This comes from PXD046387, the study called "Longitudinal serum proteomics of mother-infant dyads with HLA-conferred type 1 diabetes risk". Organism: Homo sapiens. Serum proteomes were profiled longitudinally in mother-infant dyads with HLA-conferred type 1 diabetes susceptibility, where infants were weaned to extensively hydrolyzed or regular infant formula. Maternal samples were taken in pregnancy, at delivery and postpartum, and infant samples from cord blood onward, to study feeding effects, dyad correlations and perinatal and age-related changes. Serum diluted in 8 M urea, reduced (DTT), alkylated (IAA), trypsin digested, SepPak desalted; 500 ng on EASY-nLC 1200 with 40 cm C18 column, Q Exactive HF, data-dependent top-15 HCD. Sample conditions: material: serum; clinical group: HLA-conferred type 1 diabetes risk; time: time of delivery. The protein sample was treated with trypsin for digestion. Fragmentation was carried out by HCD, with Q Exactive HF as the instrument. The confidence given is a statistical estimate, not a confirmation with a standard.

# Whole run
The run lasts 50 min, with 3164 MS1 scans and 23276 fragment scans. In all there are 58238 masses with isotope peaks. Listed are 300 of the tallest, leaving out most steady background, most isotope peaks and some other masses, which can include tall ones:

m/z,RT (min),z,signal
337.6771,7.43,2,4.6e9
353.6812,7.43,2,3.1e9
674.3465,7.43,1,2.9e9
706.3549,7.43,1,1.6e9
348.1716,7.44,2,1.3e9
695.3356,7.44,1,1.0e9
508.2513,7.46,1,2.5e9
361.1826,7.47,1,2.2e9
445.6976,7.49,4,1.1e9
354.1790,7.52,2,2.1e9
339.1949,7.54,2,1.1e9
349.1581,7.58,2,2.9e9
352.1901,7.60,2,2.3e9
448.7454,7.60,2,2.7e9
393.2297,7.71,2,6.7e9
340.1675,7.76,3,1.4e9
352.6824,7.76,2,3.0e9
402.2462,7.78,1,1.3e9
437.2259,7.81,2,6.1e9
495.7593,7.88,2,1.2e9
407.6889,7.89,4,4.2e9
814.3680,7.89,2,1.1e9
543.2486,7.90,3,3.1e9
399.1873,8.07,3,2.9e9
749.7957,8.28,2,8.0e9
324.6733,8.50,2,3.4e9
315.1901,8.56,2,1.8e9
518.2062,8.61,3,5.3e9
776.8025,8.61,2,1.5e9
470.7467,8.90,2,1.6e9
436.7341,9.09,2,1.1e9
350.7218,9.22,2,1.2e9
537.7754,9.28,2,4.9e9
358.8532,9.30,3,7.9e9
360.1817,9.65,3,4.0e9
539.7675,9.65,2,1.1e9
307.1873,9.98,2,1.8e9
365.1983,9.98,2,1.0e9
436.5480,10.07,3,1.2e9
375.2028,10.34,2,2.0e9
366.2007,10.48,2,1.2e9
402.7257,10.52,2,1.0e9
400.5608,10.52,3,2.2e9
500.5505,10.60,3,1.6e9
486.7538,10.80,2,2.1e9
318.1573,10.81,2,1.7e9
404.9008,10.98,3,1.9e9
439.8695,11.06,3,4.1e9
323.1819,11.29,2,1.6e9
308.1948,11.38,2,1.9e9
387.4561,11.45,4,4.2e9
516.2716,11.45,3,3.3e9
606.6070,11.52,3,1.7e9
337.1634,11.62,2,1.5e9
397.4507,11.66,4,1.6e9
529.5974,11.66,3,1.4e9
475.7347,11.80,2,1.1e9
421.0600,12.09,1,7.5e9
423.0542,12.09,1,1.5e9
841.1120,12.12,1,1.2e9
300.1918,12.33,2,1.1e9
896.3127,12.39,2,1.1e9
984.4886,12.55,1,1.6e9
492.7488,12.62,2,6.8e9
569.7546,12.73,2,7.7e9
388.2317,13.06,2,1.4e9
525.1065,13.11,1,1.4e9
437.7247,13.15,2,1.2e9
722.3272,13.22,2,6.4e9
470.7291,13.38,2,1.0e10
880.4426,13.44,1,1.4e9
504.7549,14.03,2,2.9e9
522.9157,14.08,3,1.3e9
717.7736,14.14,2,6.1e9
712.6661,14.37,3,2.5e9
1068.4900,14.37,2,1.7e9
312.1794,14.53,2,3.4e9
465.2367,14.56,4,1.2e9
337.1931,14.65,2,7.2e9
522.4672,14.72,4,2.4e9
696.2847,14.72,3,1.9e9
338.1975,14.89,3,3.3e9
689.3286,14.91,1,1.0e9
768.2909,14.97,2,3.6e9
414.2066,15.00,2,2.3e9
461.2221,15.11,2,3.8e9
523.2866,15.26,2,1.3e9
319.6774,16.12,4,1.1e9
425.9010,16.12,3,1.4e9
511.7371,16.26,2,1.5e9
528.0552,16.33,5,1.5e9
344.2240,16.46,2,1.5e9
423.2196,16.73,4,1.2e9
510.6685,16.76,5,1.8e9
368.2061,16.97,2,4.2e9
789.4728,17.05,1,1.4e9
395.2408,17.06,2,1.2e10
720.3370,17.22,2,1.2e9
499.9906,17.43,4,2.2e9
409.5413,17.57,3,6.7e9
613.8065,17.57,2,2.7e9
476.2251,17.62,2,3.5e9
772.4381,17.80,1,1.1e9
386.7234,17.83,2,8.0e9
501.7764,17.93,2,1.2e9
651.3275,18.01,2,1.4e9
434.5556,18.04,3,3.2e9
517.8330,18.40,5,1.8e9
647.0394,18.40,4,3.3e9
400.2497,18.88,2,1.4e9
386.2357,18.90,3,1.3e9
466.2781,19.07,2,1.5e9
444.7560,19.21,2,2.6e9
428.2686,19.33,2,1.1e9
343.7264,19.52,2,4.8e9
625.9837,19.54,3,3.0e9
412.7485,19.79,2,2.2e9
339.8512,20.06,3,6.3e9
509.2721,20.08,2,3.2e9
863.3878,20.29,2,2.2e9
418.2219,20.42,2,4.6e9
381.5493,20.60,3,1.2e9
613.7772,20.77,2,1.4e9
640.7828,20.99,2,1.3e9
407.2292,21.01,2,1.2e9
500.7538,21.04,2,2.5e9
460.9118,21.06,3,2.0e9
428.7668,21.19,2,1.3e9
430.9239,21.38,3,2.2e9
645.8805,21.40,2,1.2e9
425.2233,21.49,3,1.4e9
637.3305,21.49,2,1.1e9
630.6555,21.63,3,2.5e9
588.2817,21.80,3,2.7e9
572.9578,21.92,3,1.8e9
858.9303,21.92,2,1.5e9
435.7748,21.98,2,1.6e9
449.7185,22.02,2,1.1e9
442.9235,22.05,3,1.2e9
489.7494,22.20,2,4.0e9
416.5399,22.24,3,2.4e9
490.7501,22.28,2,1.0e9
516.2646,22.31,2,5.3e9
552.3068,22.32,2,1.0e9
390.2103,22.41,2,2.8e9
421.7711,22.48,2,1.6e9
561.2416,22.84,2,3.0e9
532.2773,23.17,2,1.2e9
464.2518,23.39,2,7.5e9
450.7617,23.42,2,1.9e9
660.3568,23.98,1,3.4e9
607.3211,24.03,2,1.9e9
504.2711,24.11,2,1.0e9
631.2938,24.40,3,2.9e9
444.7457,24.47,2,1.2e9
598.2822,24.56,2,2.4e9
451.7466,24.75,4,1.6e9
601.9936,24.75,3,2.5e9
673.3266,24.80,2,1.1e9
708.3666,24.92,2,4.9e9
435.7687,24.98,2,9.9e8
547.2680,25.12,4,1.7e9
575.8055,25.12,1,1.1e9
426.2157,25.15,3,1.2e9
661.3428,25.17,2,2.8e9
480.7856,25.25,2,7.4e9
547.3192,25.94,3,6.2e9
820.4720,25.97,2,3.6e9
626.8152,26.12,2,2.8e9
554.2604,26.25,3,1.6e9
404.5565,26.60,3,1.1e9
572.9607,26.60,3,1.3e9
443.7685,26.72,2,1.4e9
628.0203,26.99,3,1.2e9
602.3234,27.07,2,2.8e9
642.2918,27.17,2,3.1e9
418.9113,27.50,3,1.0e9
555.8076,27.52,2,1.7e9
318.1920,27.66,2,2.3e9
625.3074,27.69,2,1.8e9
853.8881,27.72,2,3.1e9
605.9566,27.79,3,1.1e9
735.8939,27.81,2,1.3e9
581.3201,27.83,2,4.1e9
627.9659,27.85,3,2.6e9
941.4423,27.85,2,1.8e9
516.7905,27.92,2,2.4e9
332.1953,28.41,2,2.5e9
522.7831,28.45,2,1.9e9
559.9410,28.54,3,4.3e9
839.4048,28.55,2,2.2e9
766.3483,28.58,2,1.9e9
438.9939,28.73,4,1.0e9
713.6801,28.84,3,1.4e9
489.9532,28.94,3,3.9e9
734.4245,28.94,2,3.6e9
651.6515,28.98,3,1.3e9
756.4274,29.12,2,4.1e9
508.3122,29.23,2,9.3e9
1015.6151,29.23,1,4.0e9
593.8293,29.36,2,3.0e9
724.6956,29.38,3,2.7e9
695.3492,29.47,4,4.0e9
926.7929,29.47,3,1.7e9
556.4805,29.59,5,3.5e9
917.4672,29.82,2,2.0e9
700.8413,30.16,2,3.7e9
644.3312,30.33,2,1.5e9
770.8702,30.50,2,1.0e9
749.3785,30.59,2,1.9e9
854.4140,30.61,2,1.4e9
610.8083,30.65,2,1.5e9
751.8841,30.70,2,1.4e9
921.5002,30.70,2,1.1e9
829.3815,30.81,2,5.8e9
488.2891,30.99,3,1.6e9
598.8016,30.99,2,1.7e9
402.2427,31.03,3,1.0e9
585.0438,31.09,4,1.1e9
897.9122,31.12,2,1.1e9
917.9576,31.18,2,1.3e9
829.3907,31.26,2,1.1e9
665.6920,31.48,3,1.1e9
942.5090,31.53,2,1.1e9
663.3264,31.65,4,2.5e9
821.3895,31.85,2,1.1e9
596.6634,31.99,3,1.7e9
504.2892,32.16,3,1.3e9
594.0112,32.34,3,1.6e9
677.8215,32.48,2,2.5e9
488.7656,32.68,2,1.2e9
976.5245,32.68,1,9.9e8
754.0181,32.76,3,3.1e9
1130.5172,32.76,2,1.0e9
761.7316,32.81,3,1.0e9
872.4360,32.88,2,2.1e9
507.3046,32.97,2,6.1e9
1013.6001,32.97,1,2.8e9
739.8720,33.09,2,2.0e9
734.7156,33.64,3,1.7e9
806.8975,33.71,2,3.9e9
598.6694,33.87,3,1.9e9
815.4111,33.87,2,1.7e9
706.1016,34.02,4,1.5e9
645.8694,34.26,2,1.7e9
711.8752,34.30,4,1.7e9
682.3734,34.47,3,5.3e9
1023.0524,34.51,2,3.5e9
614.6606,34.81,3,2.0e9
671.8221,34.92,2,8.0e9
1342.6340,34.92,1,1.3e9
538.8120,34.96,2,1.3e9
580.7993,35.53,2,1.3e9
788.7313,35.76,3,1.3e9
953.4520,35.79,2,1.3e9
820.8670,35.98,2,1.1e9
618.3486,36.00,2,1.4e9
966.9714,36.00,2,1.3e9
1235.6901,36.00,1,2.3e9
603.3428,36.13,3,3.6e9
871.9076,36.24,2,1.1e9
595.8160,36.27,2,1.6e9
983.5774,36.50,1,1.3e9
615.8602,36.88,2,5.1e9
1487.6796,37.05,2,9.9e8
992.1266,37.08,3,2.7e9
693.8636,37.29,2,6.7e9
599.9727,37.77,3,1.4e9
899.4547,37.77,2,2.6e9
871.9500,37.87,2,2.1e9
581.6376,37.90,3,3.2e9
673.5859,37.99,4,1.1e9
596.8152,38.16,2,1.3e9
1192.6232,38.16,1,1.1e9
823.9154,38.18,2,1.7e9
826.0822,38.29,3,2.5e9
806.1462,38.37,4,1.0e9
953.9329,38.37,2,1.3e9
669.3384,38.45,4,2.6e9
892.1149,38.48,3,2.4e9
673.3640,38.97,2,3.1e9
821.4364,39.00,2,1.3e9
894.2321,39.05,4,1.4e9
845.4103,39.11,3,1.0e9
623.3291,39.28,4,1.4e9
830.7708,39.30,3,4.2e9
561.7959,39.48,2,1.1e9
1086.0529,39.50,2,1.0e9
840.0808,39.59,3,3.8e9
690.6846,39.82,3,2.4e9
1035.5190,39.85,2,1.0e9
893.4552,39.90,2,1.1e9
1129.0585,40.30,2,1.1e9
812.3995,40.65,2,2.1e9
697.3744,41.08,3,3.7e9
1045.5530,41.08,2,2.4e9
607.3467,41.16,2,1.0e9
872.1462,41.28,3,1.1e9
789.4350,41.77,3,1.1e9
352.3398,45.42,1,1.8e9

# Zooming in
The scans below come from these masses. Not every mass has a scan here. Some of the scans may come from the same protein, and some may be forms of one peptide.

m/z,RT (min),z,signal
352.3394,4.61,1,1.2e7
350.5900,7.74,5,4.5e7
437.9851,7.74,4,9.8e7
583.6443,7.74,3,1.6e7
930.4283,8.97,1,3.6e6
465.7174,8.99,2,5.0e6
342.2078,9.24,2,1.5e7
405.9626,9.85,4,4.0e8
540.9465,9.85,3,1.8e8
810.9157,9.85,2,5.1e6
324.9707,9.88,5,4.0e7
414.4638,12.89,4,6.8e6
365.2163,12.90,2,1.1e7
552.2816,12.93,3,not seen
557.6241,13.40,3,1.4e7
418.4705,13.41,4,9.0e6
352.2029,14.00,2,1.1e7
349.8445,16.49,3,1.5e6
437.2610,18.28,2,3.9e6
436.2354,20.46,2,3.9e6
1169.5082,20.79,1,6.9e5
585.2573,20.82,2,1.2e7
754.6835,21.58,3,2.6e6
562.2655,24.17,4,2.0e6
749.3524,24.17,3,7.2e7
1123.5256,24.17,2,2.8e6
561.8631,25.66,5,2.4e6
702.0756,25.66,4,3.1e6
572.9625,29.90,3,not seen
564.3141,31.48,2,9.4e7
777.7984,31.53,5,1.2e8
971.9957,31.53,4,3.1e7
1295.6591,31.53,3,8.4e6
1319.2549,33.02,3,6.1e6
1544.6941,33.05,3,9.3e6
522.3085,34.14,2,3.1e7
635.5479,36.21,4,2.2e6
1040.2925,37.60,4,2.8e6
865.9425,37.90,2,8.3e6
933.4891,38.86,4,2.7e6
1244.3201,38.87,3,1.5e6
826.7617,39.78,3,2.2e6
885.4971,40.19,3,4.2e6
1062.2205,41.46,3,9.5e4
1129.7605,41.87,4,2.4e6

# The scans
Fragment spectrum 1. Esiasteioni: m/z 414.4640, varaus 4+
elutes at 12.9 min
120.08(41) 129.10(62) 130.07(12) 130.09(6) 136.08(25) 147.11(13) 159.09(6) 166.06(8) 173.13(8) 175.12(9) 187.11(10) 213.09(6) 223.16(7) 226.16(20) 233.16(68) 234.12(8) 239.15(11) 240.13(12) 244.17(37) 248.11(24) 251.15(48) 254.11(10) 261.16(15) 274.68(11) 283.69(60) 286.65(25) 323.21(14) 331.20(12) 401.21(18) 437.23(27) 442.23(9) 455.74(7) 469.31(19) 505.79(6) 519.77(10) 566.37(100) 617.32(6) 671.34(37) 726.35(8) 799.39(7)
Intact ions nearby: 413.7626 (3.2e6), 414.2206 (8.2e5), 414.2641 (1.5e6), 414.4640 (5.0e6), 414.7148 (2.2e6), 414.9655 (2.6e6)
Assignment: LHWYQQKPDQSPK (prob. 99%)
Interpreted peaks:
- 147.11: y1
- 244.17: y2
- 331.20: y3
- 671.34: y6
- 251.15: b2
- 437.23: b3
- 129.10: y1-H2O
- 130.09: y1-NH3
- 226.16: y2-H2O
- 442.23: y4-NH3
- 455.74: y8-NH3++
- 519.77: y9-NH3++
- 223.16: a2
- 136.08: imm(Y)
- 159.09: imm(W)

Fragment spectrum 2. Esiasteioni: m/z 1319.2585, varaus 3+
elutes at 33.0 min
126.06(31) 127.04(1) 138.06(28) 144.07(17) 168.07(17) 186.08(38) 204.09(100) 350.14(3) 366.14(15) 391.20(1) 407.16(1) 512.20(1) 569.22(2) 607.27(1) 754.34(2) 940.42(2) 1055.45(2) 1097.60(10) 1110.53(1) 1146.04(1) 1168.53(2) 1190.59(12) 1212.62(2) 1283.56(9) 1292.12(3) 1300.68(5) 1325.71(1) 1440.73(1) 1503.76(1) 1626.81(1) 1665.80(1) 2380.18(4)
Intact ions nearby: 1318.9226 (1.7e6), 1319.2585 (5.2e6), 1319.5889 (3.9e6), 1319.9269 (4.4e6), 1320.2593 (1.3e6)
Assignment: no peptide assigned

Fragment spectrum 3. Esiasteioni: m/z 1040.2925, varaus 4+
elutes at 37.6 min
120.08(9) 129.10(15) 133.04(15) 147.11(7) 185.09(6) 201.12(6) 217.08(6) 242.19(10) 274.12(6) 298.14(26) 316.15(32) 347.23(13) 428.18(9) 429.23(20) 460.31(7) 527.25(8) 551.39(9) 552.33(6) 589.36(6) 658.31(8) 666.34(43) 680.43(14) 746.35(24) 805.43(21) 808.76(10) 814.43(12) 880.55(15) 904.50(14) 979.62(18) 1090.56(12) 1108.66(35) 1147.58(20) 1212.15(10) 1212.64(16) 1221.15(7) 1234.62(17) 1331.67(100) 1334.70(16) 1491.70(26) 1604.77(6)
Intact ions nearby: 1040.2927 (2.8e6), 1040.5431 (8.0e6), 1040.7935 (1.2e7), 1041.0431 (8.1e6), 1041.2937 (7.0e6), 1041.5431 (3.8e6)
Assignment: DTVIKPLLVEPEGLEKETTFNSLLC[Carbamidomethyl]PSGGEVSEELSLK (prob. 99%)
Interpreted peaks:
- 147.11: y1
- 347.23: y3
- 460.31: y4
- 589.36: y5
- 805.43: y7
- 904.50: y8
- 1090.56: y10
- 1147.58: y11
- 1234.62: y12
- 1331.67: y13
- 666.34: y13++
- 1491.70: y14
- 746.35: y14++
- 1604.77: y15
- 217.08: b2
- 316.15: b3
- 429.23: b4
- 880.55: b8
- 979.62: b9
- 1108.66: b10
- 1221.15: b22++
- 814.43: b22+++
- 129.10: y1-H2O
- 242.19: y2-H2O
- 298.14: b3-H2O
- 1212.15: b22-H2O++
- 1212.64: b22-NH3++
- 185.09: int PS
- 201.12: int TV
- 274.12: int LC[Carbamidomethyl]
- 428.18: int PSGGE
- 527.25: int PSGGEV
- 120.08: imm(F)
- 133.04: imm(C(cam))

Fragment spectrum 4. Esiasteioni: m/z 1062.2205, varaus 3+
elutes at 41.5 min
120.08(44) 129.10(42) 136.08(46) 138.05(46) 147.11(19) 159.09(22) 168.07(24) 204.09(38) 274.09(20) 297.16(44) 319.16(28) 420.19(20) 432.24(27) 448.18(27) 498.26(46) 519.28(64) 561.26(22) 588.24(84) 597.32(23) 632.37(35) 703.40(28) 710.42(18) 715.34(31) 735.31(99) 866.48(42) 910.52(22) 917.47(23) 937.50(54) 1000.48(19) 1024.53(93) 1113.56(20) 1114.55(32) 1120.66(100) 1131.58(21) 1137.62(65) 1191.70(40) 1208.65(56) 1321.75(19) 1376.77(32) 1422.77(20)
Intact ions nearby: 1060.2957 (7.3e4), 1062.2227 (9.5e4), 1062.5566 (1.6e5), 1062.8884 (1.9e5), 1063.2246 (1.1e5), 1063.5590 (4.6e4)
Assignment: ADNFLLENTLPAQSTFTLAISAYALSLGDK (prob. 99%)
Interpreted peaks:
- 147.11: y1
- 319.16: y3
- 432.24: y4
- 519.28: y5
- 632.37: y6
- 703.40: y7
- 937.50: y9
- 1024.53: y10
- 1137.62: y11
- 1208.65: y12
- 1321.75: y13
- 1422.77: y14
- 448.18: b4
- 561.26: b5
- 1131.58: b10
- 129.10: y1-H2O
- 1000.48: b9-H2O
- 1113.56: b10-H2O
- 1114.55: b10-NH3
- 420.19: a4
- 297.16: int PAQ
- 120.08: imm(F)
- 136.08: imm(Y)

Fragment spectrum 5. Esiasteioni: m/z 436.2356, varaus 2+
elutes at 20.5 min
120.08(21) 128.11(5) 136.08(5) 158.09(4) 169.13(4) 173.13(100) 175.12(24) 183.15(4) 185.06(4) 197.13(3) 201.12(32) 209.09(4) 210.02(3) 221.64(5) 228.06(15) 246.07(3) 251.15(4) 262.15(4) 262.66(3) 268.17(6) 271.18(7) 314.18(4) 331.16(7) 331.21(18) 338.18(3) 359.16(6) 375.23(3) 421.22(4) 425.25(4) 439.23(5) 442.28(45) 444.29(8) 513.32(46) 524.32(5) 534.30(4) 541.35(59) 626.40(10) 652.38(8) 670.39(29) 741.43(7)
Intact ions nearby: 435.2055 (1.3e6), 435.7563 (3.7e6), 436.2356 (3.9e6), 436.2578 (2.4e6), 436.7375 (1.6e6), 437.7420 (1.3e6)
Assignment: [Carbamyl]-SDIAPVAR (prob. 90%)
Interpreted peaks:
- 175.12: y1
- 442.28: y4
- 221.64: y4++
- 513.32: y5
- 626.40: y6
- 741.43: y7
- 246.07: b2
- 359.16: b3
- 158.09: y1-NH3
- 425.25: y4-NH3
- 228.06: b2-H2O
- 331.16: a3
- 268.17: int APV

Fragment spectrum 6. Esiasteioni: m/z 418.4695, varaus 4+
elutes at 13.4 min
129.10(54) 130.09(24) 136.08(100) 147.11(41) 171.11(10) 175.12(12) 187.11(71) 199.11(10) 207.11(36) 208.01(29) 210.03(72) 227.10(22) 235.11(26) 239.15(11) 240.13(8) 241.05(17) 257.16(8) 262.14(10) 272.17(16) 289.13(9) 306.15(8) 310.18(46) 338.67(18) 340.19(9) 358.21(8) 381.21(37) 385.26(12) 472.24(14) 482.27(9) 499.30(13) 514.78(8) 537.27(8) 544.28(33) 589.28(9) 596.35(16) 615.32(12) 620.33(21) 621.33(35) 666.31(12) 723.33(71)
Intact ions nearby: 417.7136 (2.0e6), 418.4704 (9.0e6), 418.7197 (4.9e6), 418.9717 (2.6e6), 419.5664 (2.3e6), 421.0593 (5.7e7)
Assignment: KQTAC[Carbamidomethyl]KPEIAYAYK (prob. 99%)
Interpreted peaks:
- 147.11: y1
- 310.18: y2
- 381.21: y3
- 544.28: y4
- 615.32: y5
- 257.16: b2
- 358.21: b3
- 589.28: b5
- 472.24: b8++
- 129.10: y1-H2O
- 130.09: y1-NH3
- 239.15: b2-H2O
- 240.13: b2-NH3
- 306.15: int AYA
- 340.19: int PEI
- 136.08: imm(Y)

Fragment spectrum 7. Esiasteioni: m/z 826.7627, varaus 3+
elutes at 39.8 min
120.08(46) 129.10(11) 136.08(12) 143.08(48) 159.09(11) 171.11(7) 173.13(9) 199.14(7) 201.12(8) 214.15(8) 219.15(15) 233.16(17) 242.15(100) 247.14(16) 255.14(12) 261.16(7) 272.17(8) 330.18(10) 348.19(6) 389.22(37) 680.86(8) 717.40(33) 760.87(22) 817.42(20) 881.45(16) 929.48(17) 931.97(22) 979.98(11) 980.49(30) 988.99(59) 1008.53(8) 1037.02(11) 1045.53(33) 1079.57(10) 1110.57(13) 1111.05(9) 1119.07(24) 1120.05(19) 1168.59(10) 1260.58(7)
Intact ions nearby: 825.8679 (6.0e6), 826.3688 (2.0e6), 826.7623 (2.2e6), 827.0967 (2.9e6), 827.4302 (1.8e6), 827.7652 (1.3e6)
Assignment: [Carbamyl]-VVFLNTQLC[Carbamidomethyl]QFRPDAFGGLPR (prob. 85%) or none of these (prob. 15%)
Interpreted peaks:
- 272.17: y2
- 929.48: y9
- 680.86: y12++
- 760.87: y13++
- 817.42: y14++
- 931.97: y16++
- 988.99: y17++
- 1045.53: y18++
- 1119.07: y19++
- 1168.59: y20++
- 143.08: b1
- 242.15: b2
- 389.22: b3
- 881.45: b14++
- 255.14: y2-NH3
- 979.98: y17-H2O++
- 980.49: y17-NH3++
- 1037.02: y18-NH3++
- 214.15: a2
- 171.11: int GL
- 219.15: int VF-CO
- 233.16: int FL-CO
- 247.14: int VF
- 261.16: int FL
- 120.08: imm(F)

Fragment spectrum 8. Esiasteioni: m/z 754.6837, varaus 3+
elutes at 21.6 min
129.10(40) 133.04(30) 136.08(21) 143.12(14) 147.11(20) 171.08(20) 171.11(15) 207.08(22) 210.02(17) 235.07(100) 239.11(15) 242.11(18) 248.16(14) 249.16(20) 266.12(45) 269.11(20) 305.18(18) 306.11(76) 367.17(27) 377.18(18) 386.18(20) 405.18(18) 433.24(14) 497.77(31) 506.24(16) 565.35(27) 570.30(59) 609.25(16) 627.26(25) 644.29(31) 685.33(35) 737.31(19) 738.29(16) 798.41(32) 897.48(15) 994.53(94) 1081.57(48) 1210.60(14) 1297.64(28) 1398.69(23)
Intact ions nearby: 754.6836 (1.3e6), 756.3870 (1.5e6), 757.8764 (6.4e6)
Assignment: M[Oxidation]SAVEGIC[Carbamidomethyl]TSESPVIDHQGTK (prob. 99%)
Interpreted peaks:
- 147.11: y1
- 248.16: y2
- 305.18: y3
- 433.24: y4
- 570.30: y5
- 685.33: y6
- 798.41: y7
- 897.48: y8
- 994.53: y9
- 497.77: y9++
- 1081.57: y10
- 1210.60: y11
- 1297.64: y12
- 1398.69: y13
- 235.07: b2
- 306.11: b3
- 405.18: b4
- 129.10: y1-H2O
- 171.08: b2-CH4SO
- 242.11: b3-CH4SO
- 207.08: a2
- 377.18: a4
- 143.12: int AV-CO
- 171.11: int AV
- 266.12: int HQ
- 133.04: imm(C(cam))

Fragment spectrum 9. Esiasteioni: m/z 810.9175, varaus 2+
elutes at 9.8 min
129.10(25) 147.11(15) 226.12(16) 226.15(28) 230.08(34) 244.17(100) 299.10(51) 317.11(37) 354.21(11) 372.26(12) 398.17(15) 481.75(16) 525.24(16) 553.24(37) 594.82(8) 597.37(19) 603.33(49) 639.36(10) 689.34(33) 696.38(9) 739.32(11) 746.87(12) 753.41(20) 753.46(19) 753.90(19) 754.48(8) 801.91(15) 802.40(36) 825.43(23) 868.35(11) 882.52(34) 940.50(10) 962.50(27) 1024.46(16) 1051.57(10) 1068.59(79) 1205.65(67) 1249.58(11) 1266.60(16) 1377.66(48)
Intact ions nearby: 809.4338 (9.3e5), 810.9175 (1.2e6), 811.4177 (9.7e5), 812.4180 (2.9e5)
Assignment: DNSVHWERPQKPK (prob. 99%)
Interpreted peaks:
- 147.11: y1
- 244.17: y2
- 372.26: y3
- 597.37: y5
- 882.52: y7
- 1068.59: y8
- 1205.65: y9
- 603.33: y9++
- 696.38: y11++
- 753.41: y12++
- 230.08: b2
- 317.11: b3
- 553.24: b5
- 739.32: b6
- 868.35: b7
- 1024.46: b8
- 1249.58: b10
- 1377.66: b11
- 689.34: b11++
- 129.10: y1-H2O
- 226.15: y2-H2O
- 1051.57: y8-NH3
- 594.82: y9-NH3++
- 299.10: b3-H2O
- 398.17: b4-H2O
- 525.24: a5
- 801.91: prec-H2O++
- 802.40: prec-NH3++
- 226.12: int PQ
- 354.21: int PQK

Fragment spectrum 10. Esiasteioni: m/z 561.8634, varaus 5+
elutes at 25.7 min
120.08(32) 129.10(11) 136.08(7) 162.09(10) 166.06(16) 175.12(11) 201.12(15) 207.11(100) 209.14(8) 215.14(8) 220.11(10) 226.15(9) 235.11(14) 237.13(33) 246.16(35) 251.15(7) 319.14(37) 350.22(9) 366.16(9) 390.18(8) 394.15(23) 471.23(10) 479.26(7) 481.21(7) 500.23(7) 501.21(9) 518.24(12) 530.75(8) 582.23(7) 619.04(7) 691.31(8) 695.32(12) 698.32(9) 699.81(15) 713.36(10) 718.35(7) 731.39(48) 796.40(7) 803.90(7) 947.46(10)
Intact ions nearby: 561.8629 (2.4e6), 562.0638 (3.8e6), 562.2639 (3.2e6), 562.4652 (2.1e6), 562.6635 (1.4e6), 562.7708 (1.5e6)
Assignment: SFVHLEPMSHELPC[Carbamidomethyl]GHTQTVQAHY (prob. 90%)
Interpreted peaks:
- 319.14: y2
- 390.18: y3
- 518.24: y4
- 718.35: y6
- 947.46: y8
- 699.81: y12++
- 698.32: y18+++
- 235.11: b2
- 471.23: b4
- 713.36: b6
- 500.23: y4-H2O
- 501.21: y4-NH3
- 691.31: y12-NH3++
- 207.11: a2
- 201.12: int TV
- 209.14: int VH-CO
- 237.13: int VH
- 251.15: int HL
- 350.22: int VHL
- 479.26: int VHLE
- 582.23: int PMSHE
- 695.32: int PMSHEL
- 120.08: imm(F)
- 136.08: imm(Y)

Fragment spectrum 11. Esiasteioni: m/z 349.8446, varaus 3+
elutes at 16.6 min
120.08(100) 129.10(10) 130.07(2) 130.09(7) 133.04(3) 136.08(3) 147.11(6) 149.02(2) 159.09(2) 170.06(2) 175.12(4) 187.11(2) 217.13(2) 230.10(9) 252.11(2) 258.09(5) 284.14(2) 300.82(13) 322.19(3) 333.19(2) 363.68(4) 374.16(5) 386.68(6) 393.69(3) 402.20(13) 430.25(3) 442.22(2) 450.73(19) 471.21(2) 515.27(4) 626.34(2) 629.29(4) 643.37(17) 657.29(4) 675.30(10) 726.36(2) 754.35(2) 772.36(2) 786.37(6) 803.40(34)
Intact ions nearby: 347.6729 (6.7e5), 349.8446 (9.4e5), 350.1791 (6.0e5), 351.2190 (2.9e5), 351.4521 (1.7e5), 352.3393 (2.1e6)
Assignment: FPC[Carbamidomethyl]GRPWK (prob. 99%)
Interpreted peaks:
- 147.11: y1
- 333.19: y2
- 430.25: y3
- 643.37: y5
- 322.19: y5++
- 803.40: y6
- 402.20: y6++
- 450.73: y7++
- 300.82: y7+++
- 129.10: y1-H2O
- 130.09: y1-NH3
- 626.34: y5-NH3
- 786.37: y6-NH3
- 393.69: y6-NH3++
- 442.22: y7-NH3++
- 217.13: a2
- 230.10: int PC[Carbamidomethyl]-CO
- 258.09: int PC[Carbamidomethyl]
- 284.14: int PW
- 374.16: int C[Carbamidomethyl]GR
- 471.21: int PC[Carbamidomethyl]GR
- 754.35: int PC[Carbamidomethyl]GRPW
- 120.08: imm(F)
- 133.04: imm(C(cam))
- 159.09: imm(W)

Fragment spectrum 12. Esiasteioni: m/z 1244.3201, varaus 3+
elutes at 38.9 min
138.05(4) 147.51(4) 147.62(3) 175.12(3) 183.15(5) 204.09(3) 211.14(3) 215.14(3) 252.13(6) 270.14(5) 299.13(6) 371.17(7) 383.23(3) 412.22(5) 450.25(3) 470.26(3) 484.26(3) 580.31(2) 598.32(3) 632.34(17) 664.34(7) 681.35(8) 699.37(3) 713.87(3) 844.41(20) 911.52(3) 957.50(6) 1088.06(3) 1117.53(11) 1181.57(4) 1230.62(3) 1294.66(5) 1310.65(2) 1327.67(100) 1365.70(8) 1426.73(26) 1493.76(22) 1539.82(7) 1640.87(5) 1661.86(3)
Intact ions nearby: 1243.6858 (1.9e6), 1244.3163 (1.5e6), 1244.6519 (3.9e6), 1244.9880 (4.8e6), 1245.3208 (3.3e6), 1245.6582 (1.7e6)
Assignment: STTDNDIALLHLAQPATLSQTIVPIC[Carbamidomethyl]LPDSGLAER (prob. 90%)
Interpreted peaks:
- 175.12: y1
- 632.34: y6
- 844.41: y8
- 957.50: y9
- 1117.53: y10
- 1230.62: y11
- 1327.67: y12
- 664.34: y12++
- 1426.73: y13
- 713.87: y13++
- 1539.82: y14
- 1640.87: y15
- 1181.57: b11
- 1294.66: b12
- 1365.70: b13
- 1493.76: b14
- 1661.86: b16
- 1310.65: y12-NH3
- 183.15: int PI-CO
- 211.14: int PI
- 215.14: int TL
- 252.13: int PAT-H2O
- 270.14: int PAT
- 371.17: int PIC[Carbamidomethyl]
- 383.23: int PATL
- 450.25: int HLAQ
- 470.26: int PATLS
- 484.26: int PIC[Carbamidomethyl]L
- 598.32: int PATLSQ

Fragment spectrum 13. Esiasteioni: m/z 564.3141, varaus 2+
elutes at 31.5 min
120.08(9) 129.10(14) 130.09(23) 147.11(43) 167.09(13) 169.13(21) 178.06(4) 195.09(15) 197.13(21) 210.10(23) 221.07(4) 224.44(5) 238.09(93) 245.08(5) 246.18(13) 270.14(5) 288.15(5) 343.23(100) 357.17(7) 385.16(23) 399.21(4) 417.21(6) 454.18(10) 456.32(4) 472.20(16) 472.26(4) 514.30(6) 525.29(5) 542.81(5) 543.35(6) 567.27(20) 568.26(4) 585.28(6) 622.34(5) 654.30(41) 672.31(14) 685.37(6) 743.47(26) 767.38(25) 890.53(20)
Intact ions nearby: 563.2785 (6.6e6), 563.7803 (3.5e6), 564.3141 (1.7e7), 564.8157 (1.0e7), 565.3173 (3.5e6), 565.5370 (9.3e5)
Assignment: [Carbamyl]-GHFSISIPVK (prob. 90%)
Interpreted peaks:
- 147.11: y1
- 246.18: y2
- 343.23: y3
- 456.32: y4
- 543.35: y5
- 743.47: y7
- 890.53: y8
- 514.30: y9++
- 238.09: b2
- 385.16: b3
- 472.20: b4
- 585.28: b5
- 672.31: b6
- 129.10: y1-H2O
- 130.09: y1-NH3
- 454.18: b4-H2O
- 567.27: b5-H2O
- 654.30: b6-H2O
- 767.38: b7-H2O
- 210.10: a2
- 357.17: a3
- 169.13: int PV-CO
- 197.13: int PV
- 270.14: int SIS-H2O
- 288.15: int SIS
- 120.08: imm(F)

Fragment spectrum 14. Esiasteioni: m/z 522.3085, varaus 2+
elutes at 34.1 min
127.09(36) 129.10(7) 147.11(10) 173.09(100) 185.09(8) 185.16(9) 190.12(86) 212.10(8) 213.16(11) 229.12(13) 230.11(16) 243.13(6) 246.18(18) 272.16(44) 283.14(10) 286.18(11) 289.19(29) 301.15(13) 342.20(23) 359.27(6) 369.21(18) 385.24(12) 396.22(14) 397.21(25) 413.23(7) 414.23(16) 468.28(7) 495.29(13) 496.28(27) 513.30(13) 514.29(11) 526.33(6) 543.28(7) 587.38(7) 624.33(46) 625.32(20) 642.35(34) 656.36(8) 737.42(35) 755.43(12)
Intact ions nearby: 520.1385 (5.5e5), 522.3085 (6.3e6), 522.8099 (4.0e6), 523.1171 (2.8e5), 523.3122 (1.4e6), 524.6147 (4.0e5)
Assignment: ELK[Carbamyl]ELIQK (prob. 20%) or ELK[Carbamyl]ELLQK (prob. 20%) or none of these (prob. 60%)
The I/L forms fit the peaks equally well.
Interpreted peaks, assuming the first:
- 147.11: y1
- 243.13: b2
- 414.23: b3
- 543.28: b4
- 656.36: b5
- 129.10: y1-H2O
- 396.22: b3-H2O
- 397.21: b3-NH3
- 513.30: prec-H2O++

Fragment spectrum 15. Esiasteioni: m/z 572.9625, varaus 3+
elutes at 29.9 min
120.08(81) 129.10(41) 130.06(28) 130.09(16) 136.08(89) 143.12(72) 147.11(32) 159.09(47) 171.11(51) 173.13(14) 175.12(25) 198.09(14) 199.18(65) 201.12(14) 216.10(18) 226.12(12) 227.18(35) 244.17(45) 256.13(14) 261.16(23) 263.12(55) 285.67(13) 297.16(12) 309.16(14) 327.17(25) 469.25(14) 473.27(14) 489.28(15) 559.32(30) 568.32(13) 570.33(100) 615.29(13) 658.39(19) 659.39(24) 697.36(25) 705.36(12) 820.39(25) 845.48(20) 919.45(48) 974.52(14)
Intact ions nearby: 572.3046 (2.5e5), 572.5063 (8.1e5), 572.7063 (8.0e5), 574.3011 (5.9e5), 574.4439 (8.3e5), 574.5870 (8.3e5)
Assignment: NTVNWYQQLPGTAPK (prob. 90%)
Interpreted peaks:
- 147.11: y1
- 244.17: y2
- 473.27: y5
- 570.33: y6
- 285.67: y6++
- 216.10: b2
- 615.29: b5
- 129.10: y1-H2O
- 130.09: y1-NH3
- 198.09: b2-H2O
- 297.16: b3-H2O
- 256.13: int PGT
- 327.17: int PGTA
- 136.08: imm(Y)
- 159.09: imm(W)

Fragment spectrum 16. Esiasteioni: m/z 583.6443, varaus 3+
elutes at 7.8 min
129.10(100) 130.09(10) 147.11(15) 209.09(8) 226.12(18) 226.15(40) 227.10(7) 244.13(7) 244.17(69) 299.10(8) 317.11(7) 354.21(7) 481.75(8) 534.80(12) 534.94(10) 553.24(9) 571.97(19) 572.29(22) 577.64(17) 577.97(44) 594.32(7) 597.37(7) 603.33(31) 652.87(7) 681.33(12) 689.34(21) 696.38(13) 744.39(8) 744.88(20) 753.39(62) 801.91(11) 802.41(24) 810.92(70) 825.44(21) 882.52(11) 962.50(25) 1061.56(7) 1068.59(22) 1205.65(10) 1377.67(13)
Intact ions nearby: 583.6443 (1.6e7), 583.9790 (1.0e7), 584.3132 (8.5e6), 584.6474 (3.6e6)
Against scan 9, this peptide measures about 128.09 Da heavier. The peaks in common include that scan's y1, y2, y5, y7, y8, y9, y9++ and y11++. Moved by the same mass, divided by the ion's charge: that scan's b5 to 681.33 (b6 here), b10 to 1377.67 (b11 here), b11++ to 753.39 (b12++ here).
Assignment: KDNSVHWERPQKPK (prob. 99%)
Interpreted peaks:
- 147.11: y1
- 244.17: y2
- 597.37: y5
- 882.52: y7
- 1068.59: y8
- 534.80: y8++
- 1205.65: y9
- 603.33: y9++
- 652.87: y10++
- 696.38: y11++
- 810.92: y13++
- 244.13: b2
- 681.33: b6
- 1377.67: b11
- 689.34: b11++
- 753.39: b12++
- 801.91: b13++
- 129.10: y1-H2O
- 130.09: y1-NH3
- 226.15: y2-H2O
- 594.32: y9-H2O++
- 802.41: y13-NH3++
- 226.12: b2-H2O
- 227.10: b2-NH3
- 744.39: b12-H2O++
- 744.88: b12-NH3++
- 577.64: prec-H2O+++
- 577.97: prec-NH3+++
- 299.10: int DNS-H2O
- 317.11: int DNS
- 354.21: int PQK

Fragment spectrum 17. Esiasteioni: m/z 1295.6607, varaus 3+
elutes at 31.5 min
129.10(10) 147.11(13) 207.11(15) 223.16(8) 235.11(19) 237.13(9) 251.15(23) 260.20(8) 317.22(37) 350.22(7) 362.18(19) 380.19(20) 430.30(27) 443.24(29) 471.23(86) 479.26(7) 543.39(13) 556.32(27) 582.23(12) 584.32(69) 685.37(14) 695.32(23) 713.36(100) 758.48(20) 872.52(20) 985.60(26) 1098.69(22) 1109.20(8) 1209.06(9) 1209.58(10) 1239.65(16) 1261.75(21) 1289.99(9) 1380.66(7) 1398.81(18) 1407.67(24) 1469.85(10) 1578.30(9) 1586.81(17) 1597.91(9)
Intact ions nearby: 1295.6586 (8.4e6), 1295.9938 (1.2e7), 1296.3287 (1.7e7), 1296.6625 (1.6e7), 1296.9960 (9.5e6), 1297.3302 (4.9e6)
Relative to scan 10, the neutral mass is about 1079.68 Da heavier. The peaks in common include scan 10's b2, b4 and b6. Moved by the same mass, divided by the ion's charge: scan 10's y2 to 1398.81 (y13 here), y3 to 1469.85 (y14 here), y4 to 1597.91 (y15 here), y12++ to 1239.65 (y23++ here).
Assignment: SFVHLEPMSHELPC[Carbamidomethyl]GHTQTVQAHYILNGGTLLGLK (prob. 99%)
Interpreted peaks:
- 147.11: y1
- 260.20: y2
- 317.22: y3
- 430.30: y4
- 543.39: y5
- 758.48: y8
- 872.52: y9
- 985.60: y10
- 1098.69: y11
- 1261.75: y12
- 1398.81: y13
- 1469.85: y14
- 1597.91: y15
- 1239.65: y23++
- 1586.81: y29++
- 235.11: b2
- 471.23: b4
- 584.32: b5
- 713.36: b6
- 1407.67: b12
- 129.10: y1-H2O
- 1578.30: y29-NH3++
- 207.11: a2
- 443.24: a4
- 556.32: a5
- 685.37: a6
- 1289.99: prec-NH3+++
- 223.16: int HL-CO
- 237.13: int VH
- 251.15: int HL
- 350.22: int VHL
- 362.18: int HLE-H2O
- 380.19: int HLE
- 479.26: int VHLE
- 582.23: int PMSHE

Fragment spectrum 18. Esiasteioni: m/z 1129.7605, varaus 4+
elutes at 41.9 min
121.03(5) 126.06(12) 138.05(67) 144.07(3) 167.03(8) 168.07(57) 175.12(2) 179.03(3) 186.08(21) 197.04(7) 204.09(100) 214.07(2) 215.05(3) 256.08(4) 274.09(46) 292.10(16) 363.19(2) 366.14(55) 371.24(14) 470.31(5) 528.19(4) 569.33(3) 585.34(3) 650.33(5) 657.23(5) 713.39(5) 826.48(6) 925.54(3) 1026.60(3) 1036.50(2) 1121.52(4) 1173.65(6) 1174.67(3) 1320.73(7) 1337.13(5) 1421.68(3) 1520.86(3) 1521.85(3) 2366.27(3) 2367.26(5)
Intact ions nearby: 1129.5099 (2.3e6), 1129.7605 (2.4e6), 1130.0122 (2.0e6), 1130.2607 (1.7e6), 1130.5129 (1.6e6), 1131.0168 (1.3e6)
Assignment: no reliable match

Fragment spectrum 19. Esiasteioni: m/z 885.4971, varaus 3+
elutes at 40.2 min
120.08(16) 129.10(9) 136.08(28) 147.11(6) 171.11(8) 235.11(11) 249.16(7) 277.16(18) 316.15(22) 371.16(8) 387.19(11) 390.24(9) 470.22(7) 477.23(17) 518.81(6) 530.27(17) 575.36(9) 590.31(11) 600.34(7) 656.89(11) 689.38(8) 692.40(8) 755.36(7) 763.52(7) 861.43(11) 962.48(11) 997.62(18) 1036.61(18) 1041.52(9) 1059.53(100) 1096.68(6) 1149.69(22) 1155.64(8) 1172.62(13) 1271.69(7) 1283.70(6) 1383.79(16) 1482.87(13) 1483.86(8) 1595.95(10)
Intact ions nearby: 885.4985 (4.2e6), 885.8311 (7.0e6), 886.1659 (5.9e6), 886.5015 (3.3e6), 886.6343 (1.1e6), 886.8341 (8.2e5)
Assignment: SDIAPVARLLIYAVLPTGDVIGDSAK (prob. 99%)
Interpreted peaks:
- 147.11: y1
- 477.23: y5
- 590.31: y6
- 689.38: y7
- 861.43: y9
- 962.48: y10
- 1059.53: y11
- 530.27: y11++
- 1172.62: y12
- 1271.69: y13
- 316.15: b3
- 387.19: b4
- 1036.61: b10
- 518.81: b10++
- 1149.69: b11
- 575.36: b11++
- 656.89: b12++
- 1383.79: b13
- 692.40: b13++
- 1482.87: b14
- 1595.95: b15
- 129.10: y1-H2O
- 1041.52: y11-H2O
- 171.11: int VA
- 235.11: int YA
- 249.16: int IY-CO
- 277.16: int IY
- 371.16: int PTGD
- 390.24: int LIY
- 470.22: int PTGDV
- 136.08: imm(Y)

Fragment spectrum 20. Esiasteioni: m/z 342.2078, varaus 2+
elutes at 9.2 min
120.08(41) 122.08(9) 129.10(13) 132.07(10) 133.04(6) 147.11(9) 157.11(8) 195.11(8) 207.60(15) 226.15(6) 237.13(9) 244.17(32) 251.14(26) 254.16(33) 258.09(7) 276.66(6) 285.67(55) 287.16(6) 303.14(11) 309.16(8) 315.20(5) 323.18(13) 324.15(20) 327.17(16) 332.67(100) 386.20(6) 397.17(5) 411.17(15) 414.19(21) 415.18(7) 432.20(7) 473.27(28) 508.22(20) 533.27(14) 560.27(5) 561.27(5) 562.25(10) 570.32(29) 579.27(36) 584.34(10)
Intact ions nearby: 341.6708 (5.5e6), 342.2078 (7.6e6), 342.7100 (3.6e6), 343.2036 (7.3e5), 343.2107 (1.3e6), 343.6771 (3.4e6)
Compared with scan 15, the neutral mass is about 1033.46 Da lighter. Recurring here: that scan's y1, y2, y5, y6 and y6++.
Assignment: LPGTAPK (prob. 98%)
Interpreted peaks:
- 147.11: y1
- 244.17: y2
- 315.20: y3
- 473.27: y5
- 570.32: y6
- 285.67: y6++
- 129.10: y1-H2O
- 276.66: y6-H2O++
- 327.17: int PGTA

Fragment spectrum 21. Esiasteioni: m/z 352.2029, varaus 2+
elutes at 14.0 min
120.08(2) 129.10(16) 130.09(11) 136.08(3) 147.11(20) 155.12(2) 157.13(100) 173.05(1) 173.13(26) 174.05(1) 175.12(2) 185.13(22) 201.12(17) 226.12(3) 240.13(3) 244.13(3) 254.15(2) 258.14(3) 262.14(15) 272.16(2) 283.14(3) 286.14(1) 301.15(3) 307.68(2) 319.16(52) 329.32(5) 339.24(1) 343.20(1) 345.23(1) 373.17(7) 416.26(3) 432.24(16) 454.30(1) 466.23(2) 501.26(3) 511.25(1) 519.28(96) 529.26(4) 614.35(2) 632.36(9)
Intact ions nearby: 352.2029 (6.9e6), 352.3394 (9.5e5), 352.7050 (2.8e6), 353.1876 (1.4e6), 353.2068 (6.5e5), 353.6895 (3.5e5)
Compared with scan 4, the neutral mass is about 2481.25 Da lighter. The peaks in common include that scan's y1, y3, y4, y5 and y6.
Assignment: ALSLGDK (prob. 99%)
Interpreted peaks:
- 147.11: y1
- 262.14: y2
- 319.16: y3
- 432.24: y4
- 519.28: y5
- 632.36: y6
- 185.13: b2
- 272.16: b3
- 129.10: y1-H2O
- 130.09: y1-NH3
- 244.13: y2-H2O
- 301.15: y3-H2O
- 501.26: y5-H2O
- 614.35: y6-H2O
- 307.68: y6-H2O++
- 254.15: b3-H2O
- 157.13: a2
- 343.20: prec-H2O++
- 173.05: int GD
- 173.13: int LS-CO
- 201.12: int LS
- 240.13: int SLG-H2O
- 258.14: int SLG
- 286.14: int LGD
- 373.17: int SLGD

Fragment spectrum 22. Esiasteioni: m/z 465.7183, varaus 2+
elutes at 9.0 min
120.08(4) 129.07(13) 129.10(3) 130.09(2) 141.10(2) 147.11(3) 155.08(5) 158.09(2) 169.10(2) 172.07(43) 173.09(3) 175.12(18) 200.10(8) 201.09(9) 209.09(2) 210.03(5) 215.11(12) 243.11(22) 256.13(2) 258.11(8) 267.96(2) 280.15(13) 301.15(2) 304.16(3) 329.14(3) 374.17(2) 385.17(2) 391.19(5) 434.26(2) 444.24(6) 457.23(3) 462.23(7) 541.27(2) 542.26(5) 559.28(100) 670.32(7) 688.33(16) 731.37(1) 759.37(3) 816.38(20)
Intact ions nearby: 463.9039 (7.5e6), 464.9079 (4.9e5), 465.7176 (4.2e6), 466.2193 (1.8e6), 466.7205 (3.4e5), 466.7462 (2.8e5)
Assignment: [Carbamyl]-AGAEPASER (prob. 90%)
Interpreted peaks:
- 175.12: y1
- 304.16: y2
- 391.19: y3
- 462.23: y4
- 559.28: y5
- 280.15: y5++
- 688.33: y6
- 759.37: y7
- 816.38: y8
- 172.07: b2
- 243.11: b3
- 158.09: y1-NH3
- 374.17: y3-NH3
- 541.27: y5-H2O
- 542.26: y5-NH3
- 670.32: y6-H2O
- 215.11: a3
- 129.07: int GA
- 141.10: int PA-CO
- 169.10: int PA
- 173.09: int AE-CO
- 201.09: int AE
- 256.13: int PAS
- 258.11: int GAE
- 385.17: int EPAS

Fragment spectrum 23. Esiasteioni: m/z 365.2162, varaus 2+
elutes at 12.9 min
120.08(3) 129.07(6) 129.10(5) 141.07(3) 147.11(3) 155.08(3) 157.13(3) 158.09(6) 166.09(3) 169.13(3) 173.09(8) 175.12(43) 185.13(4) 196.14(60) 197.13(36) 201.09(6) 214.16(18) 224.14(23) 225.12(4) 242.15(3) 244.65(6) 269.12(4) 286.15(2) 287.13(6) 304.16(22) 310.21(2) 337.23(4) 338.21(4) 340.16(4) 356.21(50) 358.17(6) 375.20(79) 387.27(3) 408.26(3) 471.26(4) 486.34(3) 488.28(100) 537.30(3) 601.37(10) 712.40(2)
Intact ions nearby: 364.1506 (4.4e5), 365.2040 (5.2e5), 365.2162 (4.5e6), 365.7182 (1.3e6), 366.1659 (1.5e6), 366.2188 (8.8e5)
Assignment: GALLAER (prob. 70%) or none of these (prob. 30%)
Interpreted peaks:
- 175.12: y1
- 304.16: y2
- 375.20: y3
- 488.28: y4
- 244.65: y4++
- 601.37: y5
- 129.07: b2
- 242.15: b3
- 158.09: y1-NH3
- 286.15: y2-H2O
- 287.13: y2-NH3
- 358.17: y3-NH3
- 471.26: y4-NH3
- 224.14: b3-H2O
- 337.23: b4-H2O
- 408.26: b5-H2O
- 537.30: b6-H2O
- 214.16: a3
- 356.21: prec-H2O++
- 157.13: int AL-CO
- 173.09: int AE-CO
- 185.13: int AL
- 201.09: int AE

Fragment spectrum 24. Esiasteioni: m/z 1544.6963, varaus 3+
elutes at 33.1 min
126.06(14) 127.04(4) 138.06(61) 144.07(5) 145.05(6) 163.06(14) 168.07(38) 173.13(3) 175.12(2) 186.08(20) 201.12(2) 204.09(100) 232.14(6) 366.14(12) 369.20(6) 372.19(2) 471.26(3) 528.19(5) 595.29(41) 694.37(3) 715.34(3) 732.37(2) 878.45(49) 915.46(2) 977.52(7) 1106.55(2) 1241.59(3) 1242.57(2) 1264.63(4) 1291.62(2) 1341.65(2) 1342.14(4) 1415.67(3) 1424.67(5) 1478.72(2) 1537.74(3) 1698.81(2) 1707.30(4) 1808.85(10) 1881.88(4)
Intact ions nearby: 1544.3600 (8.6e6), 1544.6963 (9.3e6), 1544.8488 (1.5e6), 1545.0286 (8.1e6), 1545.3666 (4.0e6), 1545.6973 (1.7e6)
Assignment: SLGNVNFTVSAEALESQELC[Carbamidomethyl]GTEVPSVPEHGR carrying about 1216 Da of N-glycan of unsettled composition, taking the precursor as the M+2 isotope peak (prob. 90%)
Interpreted peaks:
- 175.12: y1
- 232.14: y2
- 369.20: y3
- 595.29: y5
- 694.37: y6
- 878.45: y8
- 977.52: y9
- 1106.55: y10
- 1264.63: y12
- 1424.67: y13
- 1537.74: y14
- 1881.88: y17
- 1341.65: y25++
- 201.12: b2
- 372.19: b4
- 471.26: b5
- 732.37: b7
- 715.34: b7-NH3
- 915.46: b9-NH3
- 173.13: a2
- 138.06: HexNAc fragment
- 144.07: HexNAc fragment
- 168.07: HexNAc-2H2O
- 186.08: HexNAc-H2O
- 204.09: HexNAc
- 366.14: HexHexNAc
- 528.19: Hex2HexNAc
- 1707.30: Y0++
- 1808.85: Y1++
- 1342.14: y25++ isotope

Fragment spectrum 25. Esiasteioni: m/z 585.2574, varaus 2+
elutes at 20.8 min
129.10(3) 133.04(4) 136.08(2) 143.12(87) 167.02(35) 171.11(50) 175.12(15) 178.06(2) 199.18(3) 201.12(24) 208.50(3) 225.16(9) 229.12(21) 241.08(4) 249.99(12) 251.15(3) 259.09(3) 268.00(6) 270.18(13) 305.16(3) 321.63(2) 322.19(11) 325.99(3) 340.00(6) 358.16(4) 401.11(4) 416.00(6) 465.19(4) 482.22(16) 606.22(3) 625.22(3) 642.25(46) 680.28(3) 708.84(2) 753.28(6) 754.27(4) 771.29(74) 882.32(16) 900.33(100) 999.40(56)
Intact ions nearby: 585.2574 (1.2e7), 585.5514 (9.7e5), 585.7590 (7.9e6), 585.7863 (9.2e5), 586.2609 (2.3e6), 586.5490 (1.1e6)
Assignment: GIVEEC[Carbamidomethyl]C[Carbamidomethyl]FR (prob. 99%)
Interpreted peaks:
- 175.12: y1
- 322.19: y2
- 482.22: y3
- 642.25: y4
- 321.63: y4++
- 771.29: y5
- 900.33: y6
- 999.40: y7
- 171.11: b2
- 270.18: b3
- 305.16: y2-NH3
- 465.19: y3-NH3
- 625.22: y4-NH3
- 753.28: y5-H2O
- 754.27: y5-NH3
- 882.32: y6-H2O
- 143.12: a2
- 201.12: int VE-CO
- 229.12: int VE
- 241.08: int EE-H2O
- 259.09: int EE
- 358.16: int VEE
- 133.04: imm(C(cam))

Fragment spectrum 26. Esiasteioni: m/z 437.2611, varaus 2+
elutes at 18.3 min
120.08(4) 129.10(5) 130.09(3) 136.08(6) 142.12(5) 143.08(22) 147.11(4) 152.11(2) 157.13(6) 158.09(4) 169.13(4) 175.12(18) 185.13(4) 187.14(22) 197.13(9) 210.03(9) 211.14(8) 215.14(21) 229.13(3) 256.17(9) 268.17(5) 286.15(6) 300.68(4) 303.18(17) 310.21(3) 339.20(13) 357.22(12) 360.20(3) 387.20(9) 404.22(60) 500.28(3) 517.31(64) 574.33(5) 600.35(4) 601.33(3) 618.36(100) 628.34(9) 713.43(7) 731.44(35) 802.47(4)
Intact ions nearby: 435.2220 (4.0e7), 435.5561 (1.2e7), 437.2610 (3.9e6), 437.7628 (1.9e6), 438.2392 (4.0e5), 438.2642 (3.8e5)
Assignment: [Carbamyl]-VLTLASAR (prob. 90%)
Interpreted peaks:
- 175.12: y1
- 404.22: y4
- 517.31: y5
- 618.36: y6
- 731.44: y7
- 143.08: b1
- 256.17: b2
- 357.22: b3
- 158.09: y1-NH3
- 229.13: y2-NH3
- 387.20: y4-NH3
- 500.28: y5-NH3
- 600.35: y6-H2O
- 601.33: y6-NH3
- 300.68: y6-H2O++
- 713.43: y7-H2O
- 339.20: b3-H2O
- 157.13: int LA-CO
- 185.13: int LA
- 187.14: int LT-CO
- 197.13: int LT-H2O
- 215.14: int LT

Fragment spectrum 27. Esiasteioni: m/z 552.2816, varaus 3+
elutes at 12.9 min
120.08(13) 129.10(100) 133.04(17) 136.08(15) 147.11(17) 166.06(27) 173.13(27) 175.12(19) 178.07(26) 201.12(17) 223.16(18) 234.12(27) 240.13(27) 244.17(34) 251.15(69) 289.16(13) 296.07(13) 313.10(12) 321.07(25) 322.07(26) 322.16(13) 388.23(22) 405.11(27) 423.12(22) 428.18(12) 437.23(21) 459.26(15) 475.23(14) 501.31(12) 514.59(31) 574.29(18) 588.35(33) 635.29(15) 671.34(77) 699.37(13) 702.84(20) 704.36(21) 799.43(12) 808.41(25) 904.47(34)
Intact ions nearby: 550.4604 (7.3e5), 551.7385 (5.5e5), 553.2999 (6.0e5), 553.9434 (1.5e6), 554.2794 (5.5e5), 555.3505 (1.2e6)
Same neutral mass as scan 1, at another charge and at about the same time. Recurring here: scan 1's b2, b3, y1, y2 and y6.
Assignment: LHWYQQKPDQSPK (prob. 99%)
Interpreted peaks:
- 147.11: y1
- 244.17: y2
- 459.26: y4
- 671.34: y6
- 799.43: y7
- 702.84: y11++
- 514.59: y12+++
- 251.15: b2
- 437.23: b3
- 129.10: y1-H2O
- 223.16: a2
- 428.18: int PDQS
- 136.08: imm(Y)

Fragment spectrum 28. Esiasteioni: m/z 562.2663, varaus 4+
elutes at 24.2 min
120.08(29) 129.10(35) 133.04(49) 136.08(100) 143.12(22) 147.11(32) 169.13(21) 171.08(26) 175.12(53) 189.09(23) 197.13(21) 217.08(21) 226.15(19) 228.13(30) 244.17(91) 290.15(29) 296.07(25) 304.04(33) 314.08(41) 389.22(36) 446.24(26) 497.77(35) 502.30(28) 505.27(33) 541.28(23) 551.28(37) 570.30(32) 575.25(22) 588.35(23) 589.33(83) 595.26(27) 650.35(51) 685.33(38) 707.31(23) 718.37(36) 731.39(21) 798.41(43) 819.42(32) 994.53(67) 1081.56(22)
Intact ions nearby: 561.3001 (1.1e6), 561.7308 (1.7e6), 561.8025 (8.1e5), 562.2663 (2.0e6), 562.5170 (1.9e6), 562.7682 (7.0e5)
Compared with scan 8, this peptide measures about 15.99 Da lighter. Shared peaks include that scan's y1, y5, y6, y7, y9, y9++ and y10.
Assignment: MSAVEGIC[Carbamidomethyl]TSESPVIDHQGTK (prob. 90%)
Interpreted peaks:
- 147.11: y1
- 570.30: y5
- 685.33: y6
- 798.41: y7
- 994.53: y9
- 497.77: y9++
- 1081.56: y10
- 541.28: y10++
- 575.25: b6
- 129.10: y1-H2O
- 133.04: imm(C(cam))

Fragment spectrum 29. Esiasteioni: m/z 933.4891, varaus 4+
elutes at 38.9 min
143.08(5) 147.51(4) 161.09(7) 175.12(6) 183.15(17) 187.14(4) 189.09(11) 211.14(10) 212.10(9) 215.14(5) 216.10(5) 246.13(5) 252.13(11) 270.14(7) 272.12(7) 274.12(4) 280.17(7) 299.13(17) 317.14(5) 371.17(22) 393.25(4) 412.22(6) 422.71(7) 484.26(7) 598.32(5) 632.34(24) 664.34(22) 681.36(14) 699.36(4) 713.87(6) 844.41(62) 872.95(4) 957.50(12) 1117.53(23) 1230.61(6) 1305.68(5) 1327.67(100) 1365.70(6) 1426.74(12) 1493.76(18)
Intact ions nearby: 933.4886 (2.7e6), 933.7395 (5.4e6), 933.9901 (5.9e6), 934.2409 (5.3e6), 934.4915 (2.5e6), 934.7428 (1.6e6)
The same neutral mass as scan 12, at another charge and at about the same time. Recurring here: that scan's y8, y9, y10, y11, y12, y12++, y13 and y13++.
Assignment: STTDNDIALLHLAQPATLSQTIVPIC[Carbamidomethyl]LPDSGLAER (prob. 90%)
Interpreted peaks:
- 175.12: y1
- 632.34: y6
- 844.41: y8
- 422.71: y8++
- 957.50: y9
- 1117.53: y10
- 1230.61: y11
- 1327.67: y12
- 664.34: y12++
- 1426.74: y13
- 713.87: y13++
- 189.09: b2
- 1365.70: b13
- 1493.76: b14
- 272.12: b3-H2O
- 872.95: b17-H2O++
- 161.09: a2
- 183.15: int PI-CO
- 187.14: int TL-CO
- 211.14: int PI
- 215.14: int TL
- 216.10: int SQ
- 246.13: int IC[Carbamidomethyl]-CO
- 252.13: int PAT-H2O
- 270.14: int PAT
- 274.12: int IC[Carbamidomethyl]
- 299.13: int SQT-H2O
- 317.14: int SQT
- 371.17: int PIC[Carbamidomethyl]
- 484.26: int PIC[Carbamidomethyl]L
- 598.32: int PATLSQ

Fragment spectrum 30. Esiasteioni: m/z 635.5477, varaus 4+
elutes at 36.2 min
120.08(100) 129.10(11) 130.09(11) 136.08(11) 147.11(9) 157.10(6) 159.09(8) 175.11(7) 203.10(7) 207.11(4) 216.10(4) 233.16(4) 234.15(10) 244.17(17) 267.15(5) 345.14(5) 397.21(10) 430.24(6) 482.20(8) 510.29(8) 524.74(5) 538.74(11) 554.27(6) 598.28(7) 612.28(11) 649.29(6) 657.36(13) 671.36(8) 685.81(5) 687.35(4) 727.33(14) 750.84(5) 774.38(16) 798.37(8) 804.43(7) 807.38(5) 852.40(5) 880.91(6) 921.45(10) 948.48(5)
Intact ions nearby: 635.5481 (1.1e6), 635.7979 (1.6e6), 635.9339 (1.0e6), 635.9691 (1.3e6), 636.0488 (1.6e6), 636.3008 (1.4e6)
Assignment: IC[Carbamidomethyl]THHPGC[Carbamidomethyl]LFFTFFSQEWPK (prob. 99%)
Interpreted peaks:
- 147.11: y1
- 244.17: y2
- 430.24: y3
- 687.35: y5
- 774.38: y6
- 921.45: y7
- 649.29: b5
- 482.20: b8++
- 538.74: b9++
- 612.28: b10++
- 685.81: b11++
- 798.37: b19+++
- 129.10: y1-H2O
- 130.09: y1-NH3
- 207.11: y3-NH3++
- 727.33: b12-H2O++
- 216.10: int SQ
- 345.14: int SQE
- 120.08: imm(F)
- 159.09: imm(W)
Further peaks fit a co-eluting peptide: TTPPMLDSDGSFFLYSK (3+, m/z 635.97): b2 203.10, y2 234.15, b4 397.21, y4 510.29, y5 657.36, y6 804.43, y8 948.48

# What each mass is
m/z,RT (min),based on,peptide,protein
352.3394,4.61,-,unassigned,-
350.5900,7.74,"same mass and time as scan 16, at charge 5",KDNSVHWERPQKPK,A2M
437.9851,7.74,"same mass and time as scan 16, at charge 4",KDNSVHWERPQKPK,A2M
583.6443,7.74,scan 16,KDNSVHWERPQKPK,A2M
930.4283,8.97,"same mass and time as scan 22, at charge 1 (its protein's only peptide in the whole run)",[Carbamyl]-AGAEPASER,KNG1 (or a close relative) (rests on one peptide)
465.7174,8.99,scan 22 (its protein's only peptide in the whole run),[Carbamyl]-AGAEPASER,KNG1 (or a close relative) (rests on one peptide)
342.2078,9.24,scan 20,LPGTAPK,IGLV1-44 (or a close relative)
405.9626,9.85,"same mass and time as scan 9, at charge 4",DNSVHWERPQKPK,A2M
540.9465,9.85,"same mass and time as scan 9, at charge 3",DNSVHWERPQKPK,A2M
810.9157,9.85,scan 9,DNSVHWERPQKPK,A2M
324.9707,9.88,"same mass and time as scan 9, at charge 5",DNSVHWERPQKPK,A2M
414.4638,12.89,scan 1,LHWYQQKPDQSPK,IGKV6D-21 (or a close relative)
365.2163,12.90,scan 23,GALLAER (uncertain),-
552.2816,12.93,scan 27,LHWYQQKPDQSPK,IGKV6D-21 (or a close relative)
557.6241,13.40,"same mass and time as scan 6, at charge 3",KQTAC[Carbamidomethyl]KPEIAYAYK,C5
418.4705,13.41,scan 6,KQTAC[Carbamidomethyl]KPEIAYAYK,C5
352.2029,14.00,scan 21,ALSLGDK,C5 (or a close relative)
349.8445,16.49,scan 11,FPC[Carbamidomethyl]GRPWK,PROC
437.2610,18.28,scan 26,[Carbamyl]-VLTLASAR,HMCN2
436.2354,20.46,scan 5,[Carbamyl]-SDIAPVAR,A2M
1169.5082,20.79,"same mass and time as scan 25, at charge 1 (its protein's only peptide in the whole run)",GIVEEC[Carbamidomethyl]C[Carbamidomethyl]FR,IGF2 (rests on one peptide)
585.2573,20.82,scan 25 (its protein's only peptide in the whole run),GIVEEC[Carbamidomethyl]C[Carbamidomethyl]FR,IGF2 (rests on one peptide)
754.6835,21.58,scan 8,M[Oxidation]SAVEGIC[Carbamidomethyl]TSESPVIDHQGTK,C5
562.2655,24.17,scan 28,MSAVEGIC[Carbamidomethyl]TSESPVIDHQGTK,C5
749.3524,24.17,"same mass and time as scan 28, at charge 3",MSAVEGIC[Carbamidomethyl]TSESPVIDHQGTK,C5
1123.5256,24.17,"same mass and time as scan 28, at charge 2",MSAVEGIC[Carbamidomethyl]TSESPVIDHQGTK,C5
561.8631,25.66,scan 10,SFVHLEPMSHELPC[Carbamidomethyl]GHTQTVQAHY,A2M
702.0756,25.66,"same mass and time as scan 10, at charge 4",SFVHLEPMSHELPC[Carbamidomethyl]GHTQTVQAHY,A2M
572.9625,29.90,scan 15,NTVNWYQQLPGTAPK,IGLV1-44
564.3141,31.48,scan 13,[Carbamyl]-GHFSISIPVK,A2M
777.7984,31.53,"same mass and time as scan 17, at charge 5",SFVHLEPMSHELPC[Carbamidomethyl]GHTQTVQAHYILNGGTLLGLK,A2M
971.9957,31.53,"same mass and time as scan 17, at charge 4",SFVHLEPMSHELPC[Carbamidomethyl]GHTQTVQAHYILNGGTLLGLK,A2M
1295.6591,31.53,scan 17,SFVHLEPMSHELPC[Carbamidomethyl]GHTQTVQAHYILNGGTLLGLK,A2M
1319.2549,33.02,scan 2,unassigned,-
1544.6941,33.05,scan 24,"SLGNVNFTVSAEALESQELC[Carbamidomethyl]GTEVPSVPEHGR plus an N-glycan near 1216 Da; its composition is open, taking the precursor as the M+2 isotope peak",A2M
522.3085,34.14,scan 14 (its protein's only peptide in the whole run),ELK[Carbamyl]ELIQK (only a guess),"S100A6 (or a close relative), if the peptide is right (rests on one peptide)"
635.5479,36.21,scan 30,IC[Carbamidomethyl]THHPGC[Carbamidomethyl]LFFTFFSQEWPK,F11
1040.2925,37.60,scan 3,DTVIKPLLVEPEGLEKETTFNSLLC[Carbamidomethyl]PSGGEVSEELSLK,A2M
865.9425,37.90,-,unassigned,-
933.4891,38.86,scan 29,STTDNDIALLHLAQPATLSQTIVPIC[Carbamidomethyl]LPDSGLAER,PROC
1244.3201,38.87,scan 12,STTDNDIALLHLAQPATLSQTIVPIC[Carbamidomethyl]LPDSGLAER,PROC
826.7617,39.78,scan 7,[Carbamyl]-VVFLNTQLC[Carbamidomethyl]QFRPDAFGGLPR,CPN2
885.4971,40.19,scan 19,SDIAPVARLLIYAVLPTGDVIGDSAK,A2M
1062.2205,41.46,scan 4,ADNFLLENTLPAQSTFTLAISAYALSLGDK,C5
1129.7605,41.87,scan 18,unassigned,-

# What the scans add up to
- Scans 3, 5, 9, 10, 13, 16, 17, 19 and 24: 9 peptides of Alpha-2-macroglobulin (A2M, P01023). These scans cover residues 457-491, 522-557, 864-895, 897-934 and 1177-1190 of its 1474 residues.
- Scans 4, 6, 8, 21 and 28: 4 peptides of Complement C5 (C5, P01031). These scans cover residues 859-879, 1171-1200 and 1549-1562 of its 1676 residues. 1 of the peptides could also come from a close relative.
- Scans 11, 12 and 29: 2 peptides of Vitamin K-dependent protein C (PROC, P04070). These scans cover residues 181-188 and 294-328 of its 461 residues.
- Scans 15 and 20: 2 peptides of Immunoglobulin lambda variable 1-44 (IGLV1-44, P01699). These scans cover residues 51-65 of its 117 residues. 1 of the peptides could also come from a close relative.